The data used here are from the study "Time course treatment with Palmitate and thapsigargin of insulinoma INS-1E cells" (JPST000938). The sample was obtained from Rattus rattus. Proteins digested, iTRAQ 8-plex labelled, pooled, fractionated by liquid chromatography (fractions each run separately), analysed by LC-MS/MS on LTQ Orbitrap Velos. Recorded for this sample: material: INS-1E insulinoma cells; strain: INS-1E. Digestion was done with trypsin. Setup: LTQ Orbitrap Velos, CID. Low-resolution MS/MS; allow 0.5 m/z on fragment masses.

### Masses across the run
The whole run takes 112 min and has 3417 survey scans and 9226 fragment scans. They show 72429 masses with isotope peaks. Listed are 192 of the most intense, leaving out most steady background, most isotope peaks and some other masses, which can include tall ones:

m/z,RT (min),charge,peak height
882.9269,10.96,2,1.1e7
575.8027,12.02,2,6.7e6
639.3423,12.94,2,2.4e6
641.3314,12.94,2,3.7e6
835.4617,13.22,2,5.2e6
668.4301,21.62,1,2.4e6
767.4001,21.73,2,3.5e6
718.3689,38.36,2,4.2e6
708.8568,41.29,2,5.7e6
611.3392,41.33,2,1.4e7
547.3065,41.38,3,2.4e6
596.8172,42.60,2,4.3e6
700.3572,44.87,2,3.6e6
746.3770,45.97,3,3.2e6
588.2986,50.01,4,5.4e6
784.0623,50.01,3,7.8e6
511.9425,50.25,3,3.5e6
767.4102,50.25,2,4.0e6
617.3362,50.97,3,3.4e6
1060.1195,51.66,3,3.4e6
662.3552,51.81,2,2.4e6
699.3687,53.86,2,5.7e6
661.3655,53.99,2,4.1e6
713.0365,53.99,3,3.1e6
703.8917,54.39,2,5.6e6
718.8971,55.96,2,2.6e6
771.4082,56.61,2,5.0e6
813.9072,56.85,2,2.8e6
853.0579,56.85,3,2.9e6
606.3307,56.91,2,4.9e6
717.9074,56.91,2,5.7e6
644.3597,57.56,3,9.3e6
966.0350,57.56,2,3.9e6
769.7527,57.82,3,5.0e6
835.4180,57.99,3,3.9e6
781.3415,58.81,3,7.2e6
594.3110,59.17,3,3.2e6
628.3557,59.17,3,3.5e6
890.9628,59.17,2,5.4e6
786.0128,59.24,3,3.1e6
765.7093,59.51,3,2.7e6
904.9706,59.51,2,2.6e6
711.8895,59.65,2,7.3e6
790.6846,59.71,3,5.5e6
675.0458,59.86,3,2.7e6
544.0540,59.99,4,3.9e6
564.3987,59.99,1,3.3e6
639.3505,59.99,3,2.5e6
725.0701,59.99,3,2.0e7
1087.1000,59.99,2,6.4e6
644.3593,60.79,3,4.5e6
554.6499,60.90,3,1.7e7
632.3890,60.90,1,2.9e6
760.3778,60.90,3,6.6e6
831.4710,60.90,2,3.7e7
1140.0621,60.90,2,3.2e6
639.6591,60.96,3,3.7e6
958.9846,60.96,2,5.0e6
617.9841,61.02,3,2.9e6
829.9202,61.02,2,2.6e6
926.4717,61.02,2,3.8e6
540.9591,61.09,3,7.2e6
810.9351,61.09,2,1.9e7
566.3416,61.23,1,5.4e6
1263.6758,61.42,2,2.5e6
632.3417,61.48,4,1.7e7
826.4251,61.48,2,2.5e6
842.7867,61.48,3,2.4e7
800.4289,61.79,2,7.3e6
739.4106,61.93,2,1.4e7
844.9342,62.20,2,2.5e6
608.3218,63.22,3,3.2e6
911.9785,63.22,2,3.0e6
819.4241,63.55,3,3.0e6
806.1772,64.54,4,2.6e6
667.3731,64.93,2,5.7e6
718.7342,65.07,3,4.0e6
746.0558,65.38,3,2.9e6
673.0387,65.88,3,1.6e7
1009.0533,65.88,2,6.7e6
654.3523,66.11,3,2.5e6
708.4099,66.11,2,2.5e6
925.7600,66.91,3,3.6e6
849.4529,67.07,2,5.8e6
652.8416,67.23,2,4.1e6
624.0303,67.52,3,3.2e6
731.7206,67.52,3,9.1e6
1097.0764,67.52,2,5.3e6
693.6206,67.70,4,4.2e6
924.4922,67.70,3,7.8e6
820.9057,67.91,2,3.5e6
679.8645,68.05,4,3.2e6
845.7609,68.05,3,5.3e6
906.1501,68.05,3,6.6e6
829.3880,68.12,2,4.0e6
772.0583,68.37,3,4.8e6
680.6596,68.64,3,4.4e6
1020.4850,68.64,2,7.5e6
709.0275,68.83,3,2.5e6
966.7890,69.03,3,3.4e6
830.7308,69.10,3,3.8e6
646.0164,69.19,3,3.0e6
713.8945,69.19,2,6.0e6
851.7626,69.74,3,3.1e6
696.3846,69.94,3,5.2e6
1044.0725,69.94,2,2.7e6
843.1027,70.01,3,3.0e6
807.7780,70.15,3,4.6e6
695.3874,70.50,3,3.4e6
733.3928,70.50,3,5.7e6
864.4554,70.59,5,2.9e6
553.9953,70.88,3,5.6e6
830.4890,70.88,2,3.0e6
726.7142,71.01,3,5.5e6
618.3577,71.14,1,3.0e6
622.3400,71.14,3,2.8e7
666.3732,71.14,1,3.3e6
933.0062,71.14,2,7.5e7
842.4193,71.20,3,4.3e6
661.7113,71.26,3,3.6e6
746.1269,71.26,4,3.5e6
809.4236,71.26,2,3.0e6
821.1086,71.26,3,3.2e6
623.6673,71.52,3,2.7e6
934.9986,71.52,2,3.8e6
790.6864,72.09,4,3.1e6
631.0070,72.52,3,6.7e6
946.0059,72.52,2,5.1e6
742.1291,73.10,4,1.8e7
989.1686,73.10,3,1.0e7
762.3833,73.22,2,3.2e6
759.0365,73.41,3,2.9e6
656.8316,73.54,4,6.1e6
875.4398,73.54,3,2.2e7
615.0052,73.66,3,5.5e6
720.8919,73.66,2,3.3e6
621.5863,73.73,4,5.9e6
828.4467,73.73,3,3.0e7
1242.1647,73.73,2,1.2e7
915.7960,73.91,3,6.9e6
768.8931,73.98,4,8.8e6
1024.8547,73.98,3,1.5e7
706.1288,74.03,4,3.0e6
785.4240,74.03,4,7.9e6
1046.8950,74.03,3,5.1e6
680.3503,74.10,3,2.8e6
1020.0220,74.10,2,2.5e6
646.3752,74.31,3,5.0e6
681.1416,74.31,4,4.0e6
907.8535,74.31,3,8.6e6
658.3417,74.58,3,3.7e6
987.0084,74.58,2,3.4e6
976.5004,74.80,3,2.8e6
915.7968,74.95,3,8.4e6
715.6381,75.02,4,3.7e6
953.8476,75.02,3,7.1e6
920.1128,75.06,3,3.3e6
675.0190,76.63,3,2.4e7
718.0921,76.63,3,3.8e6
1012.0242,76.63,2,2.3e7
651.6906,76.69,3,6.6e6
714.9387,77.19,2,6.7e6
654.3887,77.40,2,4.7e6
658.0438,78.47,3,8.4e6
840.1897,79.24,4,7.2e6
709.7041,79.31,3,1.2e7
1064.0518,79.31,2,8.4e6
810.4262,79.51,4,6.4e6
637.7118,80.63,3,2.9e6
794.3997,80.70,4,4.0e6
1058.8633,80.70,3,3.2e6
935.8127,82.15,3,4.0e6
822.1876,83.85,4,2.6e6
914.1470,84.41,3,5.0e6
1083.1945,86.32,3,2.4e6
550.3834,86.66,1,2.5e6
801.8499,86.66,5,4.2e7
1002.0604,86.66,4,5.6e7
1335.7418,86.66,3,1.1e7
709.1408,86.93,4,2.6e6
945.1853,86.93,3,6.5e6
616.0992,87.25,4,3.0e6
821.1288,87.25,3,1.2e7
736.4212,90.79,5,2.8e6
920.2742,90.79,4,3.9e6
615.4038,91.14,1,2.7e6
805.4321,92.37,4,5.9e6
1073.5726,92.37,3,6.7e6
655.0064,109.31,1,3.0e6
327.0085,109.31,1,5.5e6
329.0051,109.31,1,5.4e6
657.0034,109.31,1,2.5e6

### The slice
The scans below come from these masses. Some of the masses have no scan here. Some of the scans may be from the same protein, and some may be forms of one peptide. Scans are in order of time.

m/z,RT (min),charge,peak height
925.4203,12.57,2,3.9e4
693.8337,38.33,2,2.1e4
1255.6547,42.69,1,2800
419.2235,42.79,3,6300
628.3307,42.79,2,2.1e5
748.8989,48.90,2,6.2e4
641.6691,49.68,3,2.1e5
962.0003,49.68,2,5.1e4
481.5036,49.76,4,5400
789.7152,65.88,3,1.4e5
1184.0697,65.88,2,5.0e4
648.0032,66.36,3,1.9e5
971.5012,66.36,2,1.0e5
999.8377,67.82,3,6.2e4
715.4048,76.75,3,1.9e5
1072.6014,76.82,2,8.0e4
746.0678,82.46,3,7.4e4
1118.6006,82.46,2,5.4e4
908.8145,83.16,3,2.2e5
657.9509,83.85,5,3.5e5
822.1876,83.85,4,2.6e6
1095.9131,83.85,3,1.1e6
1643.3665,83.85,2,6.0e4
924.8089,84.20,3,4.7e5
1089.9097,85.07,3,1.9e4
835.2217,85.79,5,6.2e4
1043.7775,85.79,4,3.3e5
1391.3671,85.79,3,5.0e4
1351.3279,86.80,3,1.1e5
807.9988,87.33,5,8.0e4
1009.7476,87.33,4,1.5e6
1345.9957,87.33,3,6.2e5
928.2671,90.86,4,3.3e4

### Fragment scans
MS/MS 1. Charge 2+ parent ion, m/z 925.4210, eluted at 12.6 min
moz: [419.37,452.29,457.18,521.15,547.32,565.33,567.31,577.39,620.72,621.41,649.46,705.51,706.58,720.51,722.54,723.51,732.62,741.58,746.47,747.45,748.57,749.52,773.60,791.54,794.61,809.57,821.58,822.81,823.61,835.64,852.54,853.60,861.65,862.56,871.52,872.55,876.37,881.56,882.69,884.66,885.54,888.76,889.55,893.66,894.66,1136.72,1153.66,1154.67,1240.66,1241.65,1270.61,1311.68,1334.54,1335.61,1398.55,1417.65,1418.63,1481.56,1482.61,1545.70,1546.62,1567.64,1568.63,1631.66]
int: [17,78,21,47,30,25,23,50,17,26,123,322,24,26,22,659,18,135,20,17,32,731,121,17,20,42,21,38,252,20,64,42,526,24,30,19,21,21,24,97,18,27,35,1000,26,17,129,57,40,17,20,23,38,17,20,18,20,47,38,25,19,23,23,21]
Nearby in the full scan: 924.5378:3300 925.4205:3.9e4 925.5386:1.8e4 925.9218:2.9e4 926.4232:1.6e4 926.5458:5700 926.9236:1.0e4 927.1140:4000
Proposed peptide: (+42.01)-M(+15.99)DSM(+15.99)ASPGK(+304.21)DNYR
Probability: 90%
Ion assignments:
- y3, 452.29
- b4-H2O, 521.15
- y4, 567.31
- y7++, 577.39
- y11++, 773.60
- y7, 1153.66
- y7 isotope, 1154.67
- y8, 1240.66
- y8 isotope, 1241.65
- y9, 1311.68
- b10, 1398.55
- y11, 1545.70
- y11 isotope, 1546.62

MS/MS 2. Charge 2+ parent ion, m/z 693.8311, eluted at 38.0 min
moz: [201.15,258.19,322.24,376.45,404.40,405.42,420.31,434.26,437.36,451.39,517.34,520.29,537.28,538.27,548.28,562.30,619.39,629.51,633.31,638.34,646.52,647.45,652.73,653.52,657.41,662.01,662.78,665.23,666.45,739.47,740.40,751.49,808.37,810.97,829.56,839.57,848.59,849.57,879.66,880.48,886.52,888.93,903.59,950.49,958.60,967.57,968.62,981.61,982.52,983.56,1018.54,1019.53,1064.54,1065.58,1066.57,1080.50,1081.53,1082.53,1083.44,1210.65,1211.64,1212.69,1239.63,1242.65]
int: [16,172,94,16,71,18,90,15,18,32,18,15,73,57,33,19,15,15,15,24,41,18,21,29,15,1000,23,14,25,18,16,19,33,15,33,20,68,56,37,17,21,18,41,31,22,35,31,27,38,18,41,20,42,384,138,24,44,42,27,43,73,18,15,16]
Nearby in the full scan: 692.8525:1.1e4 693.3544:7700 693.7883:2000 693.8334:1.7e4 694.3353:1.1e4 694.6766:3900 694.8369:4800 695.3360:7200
Proposed peptide: no reliable match

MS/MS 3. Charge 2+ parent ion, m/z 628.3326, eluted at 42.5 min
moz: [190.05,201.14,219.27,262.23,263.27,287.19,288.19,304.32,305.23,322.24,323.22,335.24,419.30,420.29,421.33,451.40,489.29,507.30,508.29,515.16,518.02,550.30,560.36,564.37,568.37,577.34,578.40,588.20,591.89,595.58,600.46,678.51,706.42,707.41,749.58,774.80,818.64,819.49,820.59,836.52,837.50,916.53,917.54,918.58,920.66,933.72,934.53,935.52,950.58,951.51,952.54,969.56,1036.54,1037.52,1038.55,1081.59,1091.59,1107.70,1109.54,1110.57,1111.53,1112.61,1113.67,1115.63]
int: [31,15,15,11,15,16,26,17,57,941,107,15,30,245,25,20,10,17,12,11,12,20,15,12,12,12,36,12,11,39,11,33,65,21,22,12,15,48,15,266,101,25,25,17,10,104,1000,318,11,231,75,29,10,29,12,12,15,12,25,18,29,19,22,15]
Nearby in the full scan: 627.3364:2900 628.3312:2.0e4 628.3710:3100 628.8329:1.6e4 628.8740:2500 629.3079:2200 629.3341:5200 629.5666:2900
Proposed peptide: (+304.21)-DSAQLDFR
Probability: 99%
Ion assignments:
- y2-NH3, 305.23
- y2, 322.24
- b1, 420.29
- b1 isotope, 421.33
- b3, 578.40
- b4, 706.42
- b4 isotope, 707.41
- y6, 749.58
- y7, 836.52
- y7 isotope, 837.50
- b6-H2O, 916.53
- b6, 934.53
- b6 isotope, 935.52

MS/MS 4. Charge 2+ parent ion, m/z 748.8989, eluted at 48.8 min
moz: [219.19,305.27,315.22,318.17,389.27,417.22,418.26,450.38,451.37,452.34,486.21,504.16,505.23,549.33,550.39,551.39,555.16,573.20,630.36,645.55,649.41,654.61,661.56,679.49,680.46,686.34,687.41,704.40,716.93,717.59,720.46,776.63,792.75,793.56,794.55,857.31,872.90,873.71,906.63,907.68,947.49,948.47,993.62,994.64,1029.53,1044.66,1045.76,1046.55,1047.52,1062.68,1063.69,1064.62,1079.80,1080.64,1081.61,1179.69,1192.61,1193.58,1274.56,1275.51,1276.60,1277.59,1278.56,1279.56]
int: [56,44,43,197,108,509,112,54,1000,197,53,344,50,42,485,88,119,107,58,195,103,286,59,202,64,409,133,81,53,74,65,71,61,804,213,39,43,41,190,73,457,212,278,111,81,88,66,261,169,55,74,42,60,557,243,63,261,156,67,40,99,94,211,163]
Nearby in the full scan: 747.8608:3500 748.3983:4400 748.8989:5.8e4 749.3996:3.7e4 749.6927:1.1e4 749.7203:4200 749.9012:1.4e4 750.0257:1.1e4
Proposed peptide: (+42.01)-M(+15.99)QVSSLNEVK(+304.21)
Probability: 99%
Ion assignments:
- b2, 318.17
- a3, 389.27
- b3, 417.22
- b3 isotope, 418.26
- y1, 451.37
- y1 isotope, 452.34
- b4-H2O, 486.21
- b4, 504.16
- b4 isotope, 505.23
- y2, 550.39
- y2 isotope, 551.39
- b5-H2O, 573.20
- y9-H2O++, 645.55
- y9++, 654.61
- y3-H2O, 661.56
- y3, 679.49
- y3 isotope, 680.46
- b6-H2O, 686.34
- b6-H2O isotope, 687.41
- b6, 704.40
- y4-NH3, 776.63
- y4, 793.56
- y4 isotope, 794.55
- y5, 906.63
- y5 isotope, 907.68
- b8, 947.49
- b8 isotope, 948.47
- y6, 993.62
- y6 isotope, 994.64
- b9-NH3, 1029.53
- b9, 1046.55
- b9 isotope, 1047.52
- y7-H2O, 1062.68
- y7-NH3, 1063.69
- y7-NH3 isotope, 1064.62
- y7, 1080.64
- y7 isotope, 1081.61
- y8, 1179.69

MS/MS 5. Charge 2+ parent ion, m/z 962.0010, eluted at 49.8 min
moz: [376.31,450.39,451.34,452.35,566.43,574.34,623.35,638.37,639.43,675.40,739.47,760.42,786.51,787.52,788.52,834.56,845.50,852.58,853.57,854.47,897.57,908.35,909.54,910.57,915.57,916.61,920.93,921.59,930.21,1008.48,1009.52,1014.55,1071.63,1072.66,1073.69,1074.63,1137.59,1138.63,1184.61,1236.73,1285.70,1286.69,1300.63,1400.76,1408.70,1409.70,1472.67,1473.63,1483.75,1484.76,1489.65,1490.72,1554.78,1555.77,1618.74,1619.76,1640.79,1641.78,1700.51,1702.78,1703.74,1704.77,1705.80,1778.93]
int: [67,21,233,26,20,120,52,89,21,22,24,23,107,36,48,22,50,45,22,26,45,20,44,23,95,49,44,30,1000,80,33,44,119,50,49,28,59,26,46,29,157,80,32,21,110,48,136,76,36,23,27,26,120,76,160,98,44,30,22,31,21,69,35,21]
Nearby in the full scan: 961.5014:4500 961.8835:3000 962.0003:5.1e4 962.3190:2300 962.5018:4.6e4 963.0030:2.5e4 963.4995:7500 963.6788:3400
Proposed peptide: (+304.21)-AM(+15.99)DTLGVEYGDK(+304.21)
Probability: 99%
Ion assignments:
- b1, 376.31
- y1, 451.34
- y1 isotope, 452.35
- y2, 566.43
- y3, 623.35
- b3, 638.37
- b3 isotope, 639.43
- b4, 739.47
- y4, 786.51
- y4 isotope, 787.52
- b5-H2O, 834.56
- b5, 852.58
- b5 isotope, 853.57
- y5-H2O, 897.57
- b6, 909.54
- b6 isotope, 910.57
- y5, 915.57
- y5 isotope, 916.61
- b7, 1008.48
- b7 isotope, 1009.52
- y6, 1014.55
- y7, 1071.63
- y7 isotope, 1072.66
- b8, 1137.59
- b8 isotope, 1138.63
- y8, 1184.61
- y9, 1285.70
- y9 isotope, 1286.69
- b9, 1300.63
- y10, 1400.76
- b11, 1472.67
- b11 isotope, 1473.63

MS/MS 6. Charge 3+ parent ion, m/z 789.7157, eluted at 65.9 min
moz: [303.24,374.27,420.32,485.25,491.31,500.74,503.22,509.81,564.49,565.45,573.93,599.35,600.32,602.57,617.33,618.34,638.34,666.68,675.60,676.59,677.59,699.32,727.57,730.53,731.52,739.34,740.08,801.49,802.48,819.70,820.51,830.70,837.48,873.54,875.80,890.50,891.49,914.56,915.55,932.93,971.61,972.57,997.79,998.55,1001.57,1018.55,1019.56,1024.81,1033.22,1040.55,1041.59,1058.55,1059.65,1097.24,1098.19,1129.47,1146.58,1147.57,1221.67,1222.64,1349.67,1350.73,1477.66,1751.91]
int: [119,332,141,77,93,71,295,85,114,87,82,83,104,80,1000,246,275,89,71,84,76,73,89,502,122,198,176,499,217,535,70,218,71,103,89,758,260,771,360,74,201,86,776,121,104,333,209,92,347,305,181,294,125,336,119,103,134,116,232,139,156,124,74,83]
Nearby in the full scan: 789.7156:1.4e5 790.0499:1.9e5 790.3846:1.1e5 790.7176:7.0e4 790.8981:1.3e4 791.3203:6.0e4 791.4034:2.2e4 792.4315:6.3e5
Proposed peptide: (+304.21)-N(+0.98)AFYIGSYQQC(+57.02)INEAQR
Probability: 99%
Ion assignments:
- y2, 303.24
- y3, 374.27
- b1, 420.32
- y4-H2O, 485.25
- b2, 491.31
- y8-H2O++, 500.74
- y4, 503.22
- y8++, 509.81
- y9++, 573.93
- y5-H2O, 599.35
- y5-NH3, 600.32
- b8-H2O++, 602.57
- y5, 617.33
- y5 isotope, 618.34
- b3, 638.34
- b9-H2O++, 666.68
- b9++, 675.60
- y11++, 699.32
- y12++, 727.57
- y6, 730.53
- y6 isotope, 731.52
- b10++, 739.34
- b4, 801.49
- b4 isotope, 802.48
- b11++, 819.70
- y7-NH3, 873.54
- b12++, 875.80
- y7, 890.50
- y7 isotope, 891.49
- b5, 914.56
- b5 isotope, 915.55
- b13++, 932.93
- b6, 971.61
- b6 isotope, 972.57
- b14++, 997.79
- y8, 1018.55
- y8 isotope, 1019.56
- b15++, 1033.22
- b7-H2O, 1040.55
- b7, 1058.55
- b7 isotope, 1059.65
- b16++, 1097.24
- y9, 1146.58
- y9 isotope, 1147.57
- b8, 1221.67
- b8 isotope, 1222.64
- b9, 1349.67
- b9 isotope, 1350.73
- b10, 1477.66

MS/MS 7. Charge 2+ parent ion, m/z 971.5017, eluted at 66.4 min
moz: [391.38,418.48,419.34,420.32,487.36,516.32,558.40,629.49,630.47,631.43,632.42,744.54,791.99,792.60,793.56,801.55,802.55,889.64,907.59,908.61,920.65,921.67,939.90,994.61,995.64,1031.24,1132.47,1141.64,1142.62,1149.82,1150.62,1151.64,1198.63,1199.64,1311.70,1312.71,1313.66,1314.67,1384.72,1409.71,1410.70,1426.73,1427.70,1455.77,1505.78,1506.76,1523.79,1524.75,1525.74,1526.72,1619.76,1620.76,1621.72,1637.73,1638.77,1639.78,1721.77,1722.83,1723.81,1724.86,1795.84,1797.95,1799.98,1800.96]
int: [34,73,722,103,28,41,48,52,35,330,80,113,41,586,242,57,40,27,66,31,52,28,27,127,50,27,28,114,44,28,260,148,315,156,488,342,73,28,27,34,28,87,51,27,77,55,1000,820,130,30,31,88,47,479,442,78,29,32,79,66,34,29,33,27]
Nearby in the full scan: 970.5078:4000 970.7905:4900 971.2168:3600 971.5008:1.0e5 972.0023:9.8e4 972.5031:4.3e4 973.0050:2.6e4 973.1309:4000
Proposed peptide: (+304.21)-NPDLGFSDYAAAQLR
Probability: 99%
Ion assignments:
- a1, 391.38
- b1, 419.34
- b1 isotope, 420.32
- y4, 487.36
- b2, 516.32
- y5, 558.40
- y6, 629.49
- b3, 631.43
- b3 isotope, 632.42
- b4, 744.54
- y7, 792.60
- y7 isotope, 793.56
- b5, 801.55
- y8-H2O, 889.64
- y8, 907.59
- y8 isotope, 908.61
- a6, 920.65
- y9, 994.61
- y9 isotope, 995.64
- y10, 1141.64
- y10 isotope, 1142.62
- b8, 1150.62
- b8 isotope, 1151.64
- y11, 1198.63
- y11 isotope, 1199.64
- y12, 1311.70
- y12 isotope, 1312.71
- b9, 1313.66
- b9 isotope, 1314.67
- b10, 1384.72
- y13-NH3, 1409.71
- y13-NH3 isotope, 1410.70
- y13, 1426.73
- y13 isotope, 1427.70
- b11, 1455.77
- y14-H2O, 1505.78
- y14, 1523.79
- y14 isotope, 1524.75

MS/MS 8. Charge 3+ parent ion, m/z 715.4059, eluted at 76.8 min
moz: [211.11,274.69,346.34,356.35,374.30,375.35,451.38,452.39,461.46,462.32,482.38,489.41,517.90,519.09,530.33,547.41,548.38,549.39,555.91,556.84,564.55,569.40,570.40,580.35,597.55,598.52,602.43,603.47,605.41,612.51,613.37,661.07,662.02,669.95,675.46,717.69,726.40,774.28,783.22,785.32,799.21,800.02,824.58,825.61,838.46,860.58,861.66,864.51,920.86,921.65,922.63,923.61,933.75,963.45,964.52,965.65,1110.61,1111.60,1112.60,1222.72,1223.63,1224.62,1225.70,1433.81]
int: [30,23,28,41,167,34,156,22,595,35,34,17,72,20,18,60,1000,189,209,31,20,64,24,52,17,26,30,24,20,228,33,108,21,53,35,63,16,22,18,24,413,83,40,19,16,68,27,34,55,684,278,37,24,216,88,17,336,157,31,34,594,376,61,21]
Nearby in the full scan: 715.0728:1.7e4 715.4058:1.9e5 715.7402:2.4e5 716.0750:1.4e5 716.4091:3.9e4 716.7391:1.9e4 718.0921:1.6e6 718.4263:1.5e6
Proposed peptide: (+304.21)-SIEDDVFIPLYPK(+304.21)
Probability: 99%
Ion assignments:
- y2++, 274.69
- y3++, 356.35
- y1, 451.38
- y1 isotope, 452.39
- y5++, 461.46
- b6++, 482.38
- y6++, 517.90
- y2, 548.38
- y2 isotope, 549.39
- b7++, 555.91
- b8++, 612.51
- b9++, 661.07
- b11++, 799.21
- y4, 824.58
- y4 isotope, 825.61
- b5, 864.51
- y5, 921.65
- y5 isotope, 922.63
- b6, 963.45
- b6 isotope, 964.52
- b7, 1110.61
- b7 isotope, 1111.60
- b8, 1223.63
- b8 isotope, 1224.62
- b10, 1433.81

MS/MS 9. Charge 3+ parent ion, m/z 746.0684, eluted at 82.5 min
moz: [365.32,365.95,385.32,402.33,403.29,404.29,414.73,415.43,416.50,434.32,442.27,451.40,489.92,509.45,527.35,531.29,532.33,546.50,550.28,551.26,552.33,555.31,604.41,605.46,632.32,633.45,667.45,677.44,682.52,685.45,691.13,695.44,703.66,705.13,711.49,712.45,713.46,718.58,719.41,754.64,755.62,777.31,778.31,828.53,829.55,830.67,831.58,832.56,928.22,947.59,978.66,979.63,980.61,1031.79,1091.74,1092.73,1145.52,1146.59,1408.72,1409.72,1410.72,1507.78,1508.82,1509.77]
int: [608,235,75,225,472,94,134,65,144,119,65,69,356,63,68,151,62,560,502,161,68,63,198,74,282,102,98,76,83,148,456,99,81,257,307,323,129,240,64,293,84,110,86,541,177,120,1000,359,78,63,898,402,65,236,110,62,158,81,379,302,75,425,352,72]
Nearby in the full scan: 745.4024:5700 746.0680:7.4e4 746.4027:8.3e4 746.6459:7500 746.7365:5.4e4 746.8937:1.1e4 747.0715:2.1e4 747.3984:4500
Proposed peptide: (+304.21)-EGINIFLD(-18.01)GYVPTENLR
Probability: 85%
Ion assignments:
- y6++, 365.32
- y3-NH3, 385.32
- y3, 402.33
- y7++, 414.73
- b5++, 416.50
- b1, 434.32
- b6++, 489.92
- y4, 531.29
- y4 isotope, 532.33
- b7++, 546.50
- b3, 604.41
- b3 isotope, 605.46
- y5, 632.32
- y5 isotope, 633.45
- y12++, 703.66
- b10++, 705.13
- y6-H2O, 711.49
- y6-NH3, 712.45
- y6-NH3 isotope, 713.46
- b4, 718.58
- b4 isotope, 719.41
- b11++, 754.64
- y7, 828.53
- y7 isotope, 829.55
- b5, 831.58
- b5 isotope, 832.56
- b6, 978.66
- b6 isotope, 979.63
- b16++, 1031.79
- b7, 1091.74
- b7 isotope, 1092.73
- y10, 1145.52
- y10 isotope, 1146.59
- b10, 1408.72
- b10 isotope, 1409.72
- b11, 1507.78
- b11 isotope, 1508.82

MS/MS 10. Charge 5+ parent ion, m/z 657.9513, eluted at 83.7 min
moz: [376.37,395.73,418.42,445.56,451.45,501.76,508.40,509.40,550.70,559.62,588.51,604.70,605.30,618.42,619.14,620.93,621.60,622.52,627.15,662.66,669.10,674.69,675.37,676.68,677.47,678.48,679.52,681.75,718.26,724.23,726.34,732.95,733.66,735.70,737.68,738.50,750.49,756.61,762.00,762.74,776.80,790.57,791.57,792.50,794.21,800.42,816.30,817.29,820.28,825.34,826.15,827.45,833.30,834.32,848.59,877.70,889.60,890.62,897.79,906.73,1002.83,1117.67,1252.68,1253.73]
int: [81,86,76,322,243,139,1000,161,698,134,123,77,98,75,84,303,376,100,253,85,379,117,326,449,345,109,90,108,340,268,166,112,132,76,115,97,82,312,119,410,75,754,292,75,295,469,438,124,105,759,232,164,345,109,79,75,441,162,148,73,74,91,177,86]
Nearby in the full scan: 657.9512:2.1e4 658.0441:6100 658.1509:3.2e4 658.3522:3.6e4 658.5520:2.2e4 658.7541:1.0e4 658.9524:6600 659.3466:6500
Proposed peptide: (+304.21)-AEDGIVLDFPLYPTFPQDFHEVK(+304.21)
Probability: 99%
Ion assignments:
- b1, 376.37
- y1, 451.45
- y11+++ or y2, 550.70
- b8++, 559.62
- y3, 679.52
- y10++, 776.80
- b5, 790.57
- b5 isotope, 791.57
- y11++, 825.34
- b6, 889.60
- b6 isotope, 890.62
- y12++, 906.73
- b8, 1117.67

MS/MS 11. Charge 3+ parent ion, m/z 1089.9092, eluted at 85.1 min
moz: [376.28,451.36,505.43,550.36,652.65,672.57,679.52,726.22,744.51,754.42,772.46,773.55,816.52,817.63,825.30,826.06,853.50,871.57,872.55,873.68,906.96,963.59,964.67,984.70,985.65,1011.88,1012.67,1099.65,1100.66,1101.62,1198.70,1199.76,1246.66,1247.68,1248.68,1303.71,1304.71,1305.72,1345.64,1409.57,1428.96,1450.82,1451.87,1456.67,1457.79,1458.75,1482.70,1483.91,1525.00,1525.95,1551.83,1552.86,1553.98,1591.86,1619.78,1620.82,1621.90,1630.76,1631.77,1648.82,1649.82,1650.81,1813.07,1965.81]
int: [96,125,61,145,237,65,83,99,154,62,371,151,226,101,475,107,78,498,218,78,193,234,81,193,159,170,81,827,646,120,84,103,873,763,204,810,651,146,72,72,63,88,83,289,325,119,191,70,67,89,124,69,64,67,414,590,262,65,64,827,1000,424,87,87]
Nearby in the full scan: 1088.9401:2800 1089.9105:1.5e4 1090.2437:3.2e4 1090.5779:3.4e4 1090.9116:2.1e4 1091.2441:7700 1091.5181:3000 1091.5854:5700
Compared with scan 10, this peptide measures about 18.01 Da lighter. Recurring here: that scan's b1, y1, y3, y11++ and y12++. Moved by the same mass: that scan's b5 to 772.46, b6 to 871.57, b8 to 1099.65.
Proposed peptide: (+304.21)-AED(-18.01)GIVLDFPLYPTFPQDFHEVK(+304.21)
Probability: 70%
Lower-ranked matches: (+304.21)-AE(-18.01)DGIVLDFPLYPTFPQDFHEVK(+304.21), 20%
The site of the modification is ambiguous.
Ion assignments for the leading candidate:
- b1, 376.28
- y1, 451.36
- b2, 505.43
- y8++, 652.65
- b10++, 672.57
- y3, 679.52
- y9++, 726.22
- a5, 744.51
- b5-H2O, 754.42
- b5, 772.46
- b5 isotope, 773.55
- y4, 816.52
- y4 isotope, 817.63
- y11++, 825.30
- b6-H2O, 853.50
- b6, 871.57
- b6 isotope, 872.55
- y12++, 906.96
- y5, 963.59
- y5 isotope, 964.67
- b7, 984.70
- y14++, 1011.88
- b8, 1099.65
- b8 isotope, 1100.66
- b9, 1246.66
- b9 isotope, 1247.68
- y8, 1303.71
- y8 isotope, 1304.71
- b22++, 1409.57
- y9, 1450.82
- y9 isotope, 1451.87
- y10, 1551.83
- y10 isotope, 1552.86
- a12, 1591.86
- b12, 1619.78
- y11, 1648.82
- y11 isotope, 1649.82

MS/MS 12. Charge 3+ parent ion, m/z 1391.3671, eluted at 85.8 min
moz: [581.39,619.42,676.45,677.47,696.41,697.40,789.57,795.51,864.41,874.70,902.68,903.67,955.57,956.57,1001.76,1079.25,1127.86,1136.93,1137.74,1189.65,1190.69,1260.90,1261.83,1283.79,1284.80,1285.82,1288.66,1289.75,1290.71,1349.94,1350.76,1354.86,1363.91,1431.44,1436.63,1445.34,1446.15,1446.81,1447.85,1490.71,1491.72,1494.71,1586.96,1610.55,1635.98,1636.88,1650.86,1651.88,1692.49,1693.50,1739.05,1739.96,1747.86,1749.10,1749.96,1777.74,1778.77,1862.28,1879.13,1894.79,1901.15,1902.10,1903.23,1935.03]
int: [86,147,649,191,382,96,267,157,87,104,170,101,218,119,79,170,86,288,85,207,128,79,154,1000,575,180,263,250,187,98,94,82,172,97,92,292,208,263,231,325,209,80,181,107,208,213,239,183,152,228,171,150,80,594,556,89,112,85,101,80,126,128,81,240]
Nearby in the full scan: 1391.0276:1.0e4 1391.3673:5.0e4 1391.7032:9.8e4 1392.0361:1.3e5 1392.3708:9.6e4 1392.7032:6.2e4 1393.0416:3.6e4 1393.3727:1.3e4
Proposed peptide: (+304.21)-LYDVC(+57.02)PHVSDSGLFFDDSYGFYPGQVLIGPAK(+304.21)
Probability: 99%
Ion assignments:
- b2, 581.39
- y3, 619.42
- y4, 676.45
- y4 isotope, 677.47
- b3, 696.41
- b3 isotope, 697.40
- y5 or b11++, 789.57
- b4, 795.51
- b13++, 874.70
- y6, 902.68
- y6 isotope, 903.67
- b5, 955.57
- b5 isotope, 956.57
- y7, 1001.76
- b16++, 1079.25
- b17++, 1136.93
- b7, 1189.65
- b7 isotope, 1190.69
- y20-H2O++, 1260.90
- b19++, 1261.83
- y10, 1283.79
- y10 isotope, 1284.80
- b8, 1288.66
- b8 isotope, 1289.75
- b21-H2O++, 1354.86
- b21++, 1363.91
- b22++, 1445.34
- y11, 1446.81
- y11 isotope, 1447.85
- b10, 1490.71
- b10 isotope, 1491.72
- b26++, 1635.98
- y13, 1650.86
- y13 isotope, 1651.88
- b27++, 1692.49
- y29++, 1739.05
- b13, 1747.86
- b28++, 1749.10
- b29++, 1777.74
- b14, 1894.79
- y15, 1901.15
- y15 isotope, 1902.10

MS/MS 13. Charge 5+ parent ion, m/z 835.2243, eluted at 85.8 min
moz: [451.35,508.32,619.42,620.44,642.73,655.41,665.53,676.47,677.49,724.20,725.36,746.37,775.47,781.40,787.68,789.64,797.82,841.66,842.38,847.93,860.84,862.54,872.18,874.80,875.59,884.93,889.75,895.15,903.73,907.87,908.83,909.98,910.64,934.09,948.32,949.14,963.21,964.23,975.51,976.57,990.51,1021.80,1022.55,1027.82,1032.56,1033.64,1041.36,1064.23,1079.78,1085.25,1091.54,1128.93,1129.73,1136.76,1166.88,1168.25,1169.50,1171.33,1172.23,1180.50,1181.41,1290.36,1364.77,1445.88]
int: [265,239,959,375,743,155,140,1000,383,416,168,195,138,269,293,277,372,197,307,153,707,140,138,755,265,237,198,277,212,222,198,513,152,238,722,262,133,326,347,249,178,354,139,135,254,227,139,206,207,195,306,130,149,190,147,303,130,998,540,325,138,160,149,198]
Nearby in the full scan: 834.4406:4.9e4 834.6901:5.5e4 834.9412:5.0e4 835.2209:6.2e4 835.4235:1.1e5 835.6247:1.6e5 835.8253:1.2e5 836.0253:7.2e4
Same neutral mass as scan 12, in a different charge state and at about the same time. Shared peaks include that scan's b13++, b17++, y3 and y4.
Proposed peptide: (+304.21)-LYDVC(+57.02)PHVSDSGLFFDDSYGFYPGQVLIGPAK(+304.21)
Probability: 90%
Ion assignments:
- y1, 451.35
- y3, 619.42
- y3 isotope, 620.44
- y10++, 642.73
- y4, 676.47
- y4 isotope, 677.49
- y11++, 724.20
- y5, 789.64
- y12++, 797.82
- b13++, 874.80
- b14++, 948.32
- b15++, 1021.80
- y8, 1129.73
- b17++, 1136.76
- b18++, 1180.50
- b20++, 1290.36

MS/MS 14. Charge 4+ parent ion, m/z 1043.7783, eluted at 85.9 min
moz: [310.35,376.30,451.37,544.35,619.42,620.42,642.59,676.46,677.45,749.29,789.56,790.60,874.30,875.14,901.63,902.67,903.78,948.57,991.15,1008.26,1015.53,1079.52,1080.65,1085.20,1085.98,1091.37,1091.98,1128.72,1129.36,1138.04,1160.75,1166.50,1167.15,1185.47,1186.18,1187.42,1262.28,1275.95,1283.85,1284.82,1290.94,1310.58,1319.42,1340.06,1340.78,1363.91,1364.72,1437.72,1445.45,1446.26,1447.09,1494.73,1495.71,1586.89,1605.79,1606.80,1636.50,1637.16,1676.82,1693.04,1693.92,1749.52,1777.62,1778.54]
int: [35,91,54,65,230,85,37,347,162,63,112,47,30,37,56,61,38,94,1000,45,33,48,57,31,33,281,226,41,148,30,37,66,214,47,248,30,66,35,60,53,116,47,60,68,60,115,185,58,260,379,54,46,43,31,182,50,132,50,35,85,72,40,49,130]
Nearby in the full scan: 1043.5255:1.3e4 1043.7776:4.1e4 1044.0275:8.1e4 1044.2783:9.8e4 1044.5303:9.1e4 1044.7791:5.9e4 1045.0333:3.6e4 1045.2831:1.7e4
Same neutral mass as scan 13, at another charge and at about the same time. The peaks in common include scan 13's y1, y3, y4, y5 and y10++.
Proposed peptide: (+304.21)-LYDVC(+57.02)PHVSDSGLFFDDSYGFYPGQVLIGPAK(+304.21)
Probability: 90%
Ion assignments:
- y3++, 310.35
- y1, 451.37
- y3, 619.42
- y3 isotope, 620.42
- y10++, 642.59
- y4, 676.46
- y4 isotope, 677.45
- y5, 789.56
- y5 isotope, 790.60
- y6, 902.67
- y6 isotope, 903.78
- y10, 1283.85
- y10 isotope, 1284.82
- b21++, 1363.91
- b22++, 1445.45
- b29++, 1777.62

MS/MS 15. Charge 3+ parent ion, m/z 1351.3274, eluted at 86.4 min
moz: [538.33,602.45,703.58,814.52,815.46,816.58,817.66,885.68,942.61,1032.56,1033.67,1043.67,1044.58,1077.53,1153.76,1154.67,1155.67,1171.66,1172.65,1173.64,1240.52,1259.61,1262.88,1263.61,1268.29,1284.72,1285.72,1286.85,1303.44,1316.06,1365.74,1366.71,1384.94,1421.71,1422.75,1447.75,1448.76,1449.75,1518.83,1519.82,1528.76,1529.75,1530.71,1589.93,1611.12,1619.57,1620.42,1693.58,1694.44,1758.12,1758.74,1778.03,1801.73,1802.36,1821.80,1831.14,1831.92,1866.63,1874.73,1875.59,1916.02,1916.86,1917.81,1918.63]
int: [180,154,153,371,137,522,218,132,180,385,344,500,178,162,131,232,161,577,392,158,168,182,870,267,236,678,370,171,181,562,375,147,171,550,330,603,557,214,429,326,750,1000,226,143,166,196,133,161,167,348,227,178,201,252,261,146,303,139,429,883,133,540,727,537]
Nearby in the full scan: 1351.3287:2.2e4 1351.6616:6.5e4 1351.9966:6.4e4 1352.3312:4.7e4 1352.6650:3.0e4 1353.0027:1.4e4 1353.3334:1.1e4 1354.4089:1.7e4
Proposed peptide: (+304.21)-SPLTIC(+57.02)FP(+15.99)EYPGSNTYEDAAAYIQTQFESK(+304.21)
Probability: 50%
Lower-ranked matches: (+304.21)-SPLTIC(+57.02)FPEYP(+15.99)GSNTYEDAAAYIQTQFESK(+304.21), 15%; (+304.21)-SP(+15.99)LTIC(+57.02)FPEYPGSNTYEDAAAYIQTQFESK(+304.21), 5%
The site of the modification is ambiguous.
Ion assignments for the leading candidate:
- y2, 538.33
- b3, 602.45
- b4, 703.58
- y4, 814.52
- y4 isotope, 815.46
- b5, 816.58
- b5 isotope, 817.66
- b13++, 885.68
- y5, 942.61
- y6, 1043.67
- y6 isotope, 1044.58
- y7-NH3, 1154.67
- y7-NH3 isotope, 1155.67
- y7, 1171.66
- y7 isotope, 1172.65
- y20++, 1262.88
- y8, 1284.72
- y8 isotope, 1285.72
- b21++, 1303.44
- b9, 1365.74
- b9 isotope, 1366.71
- b22++, 1384.94
- y9, 1447.75
- y9 isotope, 1448.76
- y10, 1518.83
- y10 isotope, 1519.82
- b10, 1528.76
- y11, 1589.93
- b27++, 1693.58
- b28++, 1758.12
- b29++, 1801.73
- y29++, 1831.14

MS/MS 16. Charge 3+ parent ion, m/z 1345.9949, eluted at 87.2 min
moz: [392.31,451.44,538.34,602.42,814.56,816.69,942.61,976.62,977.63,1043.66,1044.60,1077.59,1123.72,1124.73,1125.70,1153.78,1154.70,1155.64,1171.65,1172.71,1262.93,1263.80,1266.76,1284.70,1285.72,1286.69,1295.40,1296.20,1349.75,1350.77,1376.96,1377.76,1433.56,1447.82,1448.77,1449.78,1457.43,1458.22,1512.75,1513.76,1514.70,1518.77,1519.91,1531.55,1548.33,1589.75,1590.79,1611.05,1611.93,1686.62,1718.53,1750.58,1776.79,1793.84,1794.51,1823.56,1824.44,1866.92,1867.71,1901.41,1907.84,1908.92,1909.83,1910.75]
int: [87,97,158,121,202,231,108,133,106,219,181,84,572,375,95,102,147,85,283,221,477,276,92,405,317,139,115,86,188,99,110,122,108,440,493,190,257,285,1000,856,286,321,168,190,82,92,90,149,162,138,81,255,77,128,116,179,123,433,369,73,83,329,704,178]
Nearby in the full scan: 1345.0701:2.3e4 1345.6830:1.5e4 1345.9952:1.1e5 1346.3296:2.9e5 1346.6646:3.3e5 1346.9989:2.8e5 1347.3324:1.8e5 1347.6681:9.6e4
Proposed peptide: (+304.21)-SPLTIC(+57.02)FPEYPGSNTYEDAAAYIQTQFESK(+304.21)
Probability: 99%
Ion assignments:
- b1, 392.31
- y1, 451.44
- y2, 538.34
- b3, 602.42
- y4, 814.56
- b5, 816.69
- y5, 942.61
- b6, 976.62
- b6 isotope, 977.63
- y6, 1043.66
- y6 isotope, 1044.60
- b7, 1123.72
- b7 isotope, 1124.73
- y7-NH3, 1154.70
- y7-NH3 isotope, 1155.64
- y7, 1171.65
- y7 isotope, 1172.71
- y20++, 1262.93
- y8-H2O, 1266.76
- y8, 1284.70
- y8 isotope, 1285.72
- b21++, 1295.40
- b9, 1349.75
- b9 isotope, 1350.77
- b22++, 1376.96
- b23++, 1433.56
- y9, 1447.82
- y23++, 1457.43
- b10, 1512.75
- b10 isotope, 1513.76
- y10, 1518.77
- y10 isotope, 1519.91
- y11, 1589.75
- y11 isotope, 1590.79
- y25++, 1611.05
- b26++, 1611.93

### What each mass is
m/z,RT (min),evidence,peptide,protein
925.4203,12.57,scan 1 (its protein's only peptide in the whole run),(+42.01)-M(+15.99)DSM(+15.99)ASPGK(+304.21)DNYR,Kpna5 (rests on one peptide)
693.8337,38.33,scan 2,unknown,-
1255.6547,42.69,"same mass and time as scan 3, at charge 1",(+304.21)-DSAQLDFR,Rbm6
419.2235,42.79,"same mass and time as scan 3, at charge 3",(+304.21)-DSAQLDFR,Rbm6
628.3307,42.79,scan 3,(+304.21)-DSAQLDFR,Rbm6
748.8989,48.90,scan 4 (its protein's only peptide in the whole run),(+42.01)-M(+15.99)QVSSLNEVK(+304.21),Nol10 (rests on one peptide)
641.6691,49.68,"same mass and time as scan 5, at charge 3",(+304.21)-AM(+15.99)DTLGVEYGDK(+304.21),Gnao1
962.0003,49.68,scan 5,(+304.21)-AM(+15.99)DTLGVEYGDK(+304.21),Gnao1
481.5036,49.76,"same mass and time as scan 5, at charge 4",(+304.21)-AM(+15.99)DTLGVEYGDK(+304.21),Gnao1
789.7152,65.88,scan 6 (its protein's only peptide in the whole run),(+304.21)-N(+0.98)AFYIGSYQQC(+57.02)INEAQR,Coatomer subunit epsilon (A6KA60) (rests on one peptide)
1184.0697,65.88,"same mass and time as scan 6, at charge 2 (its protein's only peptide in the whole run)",(+304.21)-N(+0.98)AFYIGSYQQC(+57.02)INEAQR,Coatomer subunit epsilon (A6KA60) (rests on one peptide)
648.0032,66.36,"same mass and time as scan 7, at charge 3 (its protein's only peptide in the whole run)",(+304.21)-NPDLGFSDYAAAQLR,Syf2 (rests on one peptide)
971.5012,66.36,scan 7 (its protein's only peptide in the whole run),(+304.21)-NPDLGFSDYAAAQLR,Syf2 (rests on one peptide)
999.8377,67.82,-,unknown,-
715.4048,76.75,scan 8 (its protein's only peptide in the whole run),(+304.21)-SIEDDVFIPLYPK(+304.21),Gcfc2 (rests on one peptide)
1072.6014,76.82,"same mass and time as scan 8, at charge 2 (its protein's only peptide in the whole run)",(+304.21)-SIEDDVFIPLYPK(+304.21),Gcfc2 (rests on one peptide)
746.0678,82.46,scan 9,(+304.21)-EGINIFLD(-18.01)GYVPTENLR,Abce1
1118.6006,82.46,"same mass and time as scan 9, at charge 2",(+304.21)-EGINIFLD(-18.01)GYVPTENLR,Abce1
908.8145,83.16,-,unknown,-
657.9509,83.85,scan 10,(+304.21)-AEDGIVLDFPLYPTFPQDFHEVK(+304.21),Pbld
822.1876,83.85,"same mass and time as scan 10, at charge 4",(+304.21)-AEDGIVLDFPLYPTFPQDFHEVK(+304.21),Pbld
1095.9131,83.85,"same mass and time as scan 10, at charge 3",(+304.21)-AEDGIVLDFPLYPTFPQDFHEVK(+304.21),Pbld
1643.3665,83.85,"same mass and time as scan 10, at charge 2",(+304.21)-AEDGIVLDFPLYPTFPQDFHEVK(+304.21),Pbld
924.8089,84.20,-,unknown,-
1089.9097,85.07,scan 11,(+304.21)-AED(-18.01)GIVLDFPLYPTFPQDFHEVK(+304.21) (site uncertain),Pbld
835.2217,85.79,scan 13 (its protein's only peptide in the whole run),(+304.21)-LYDVC(+57.02)PHVSDSGLFFDDSYGFYPGQVLIGPAK(+304.21),Ube2o (rests on one peptide)
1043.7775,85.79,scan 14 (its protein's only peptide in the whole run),(+304.21)-LYDVC(+57.02)PHVSDSGLFFDDSYGFYPGQVLIGPAK(+304.21),Ube2o (rests on one peptide)
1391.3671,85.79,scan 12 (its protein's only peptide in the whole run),(+304.21)-LYDVC(+57.02)PHVSDSGLFFDDSYGFYPGQVLIGPAK(+304.21),Ube2o (rests on one peptide)
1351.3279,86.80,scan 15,(+304.21)-SPLTIC(+57.02)FP(+15.99)EYPGSNTYEDAAAYIQTQFESK(+304.21) (only a guess),"Gnao1, if the peptide is right"
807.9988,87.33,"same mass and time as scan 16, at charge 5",(+304.21)-SPLTIC(+57.02)FPEYPGSNTYEDAAAYIQTQFESK(+304.21),Gnao1
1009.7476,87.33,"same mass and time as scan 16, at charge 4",(+304.21)-SPLTIC(+57.02)FPEYPGSNTYEDAAAYIQTQFESK(+304.21),Gnao1
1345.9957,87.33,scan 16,(+304.21)-SPLTIC(+57.02)FPEYPGSNTYEDAAAYIQTQFESK(+304.21),Gnao1
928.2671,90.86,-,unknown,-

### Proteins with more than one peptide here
- Scans 5 and 16: 2 peptides of Guanine nucleotide-binding protein G(o) subunit alpha (Gnao1, P59215, Rattus norvegicus). These scans cover residues 87-98 and 282-311 of its 354 residues. Scan 15 may belong here too.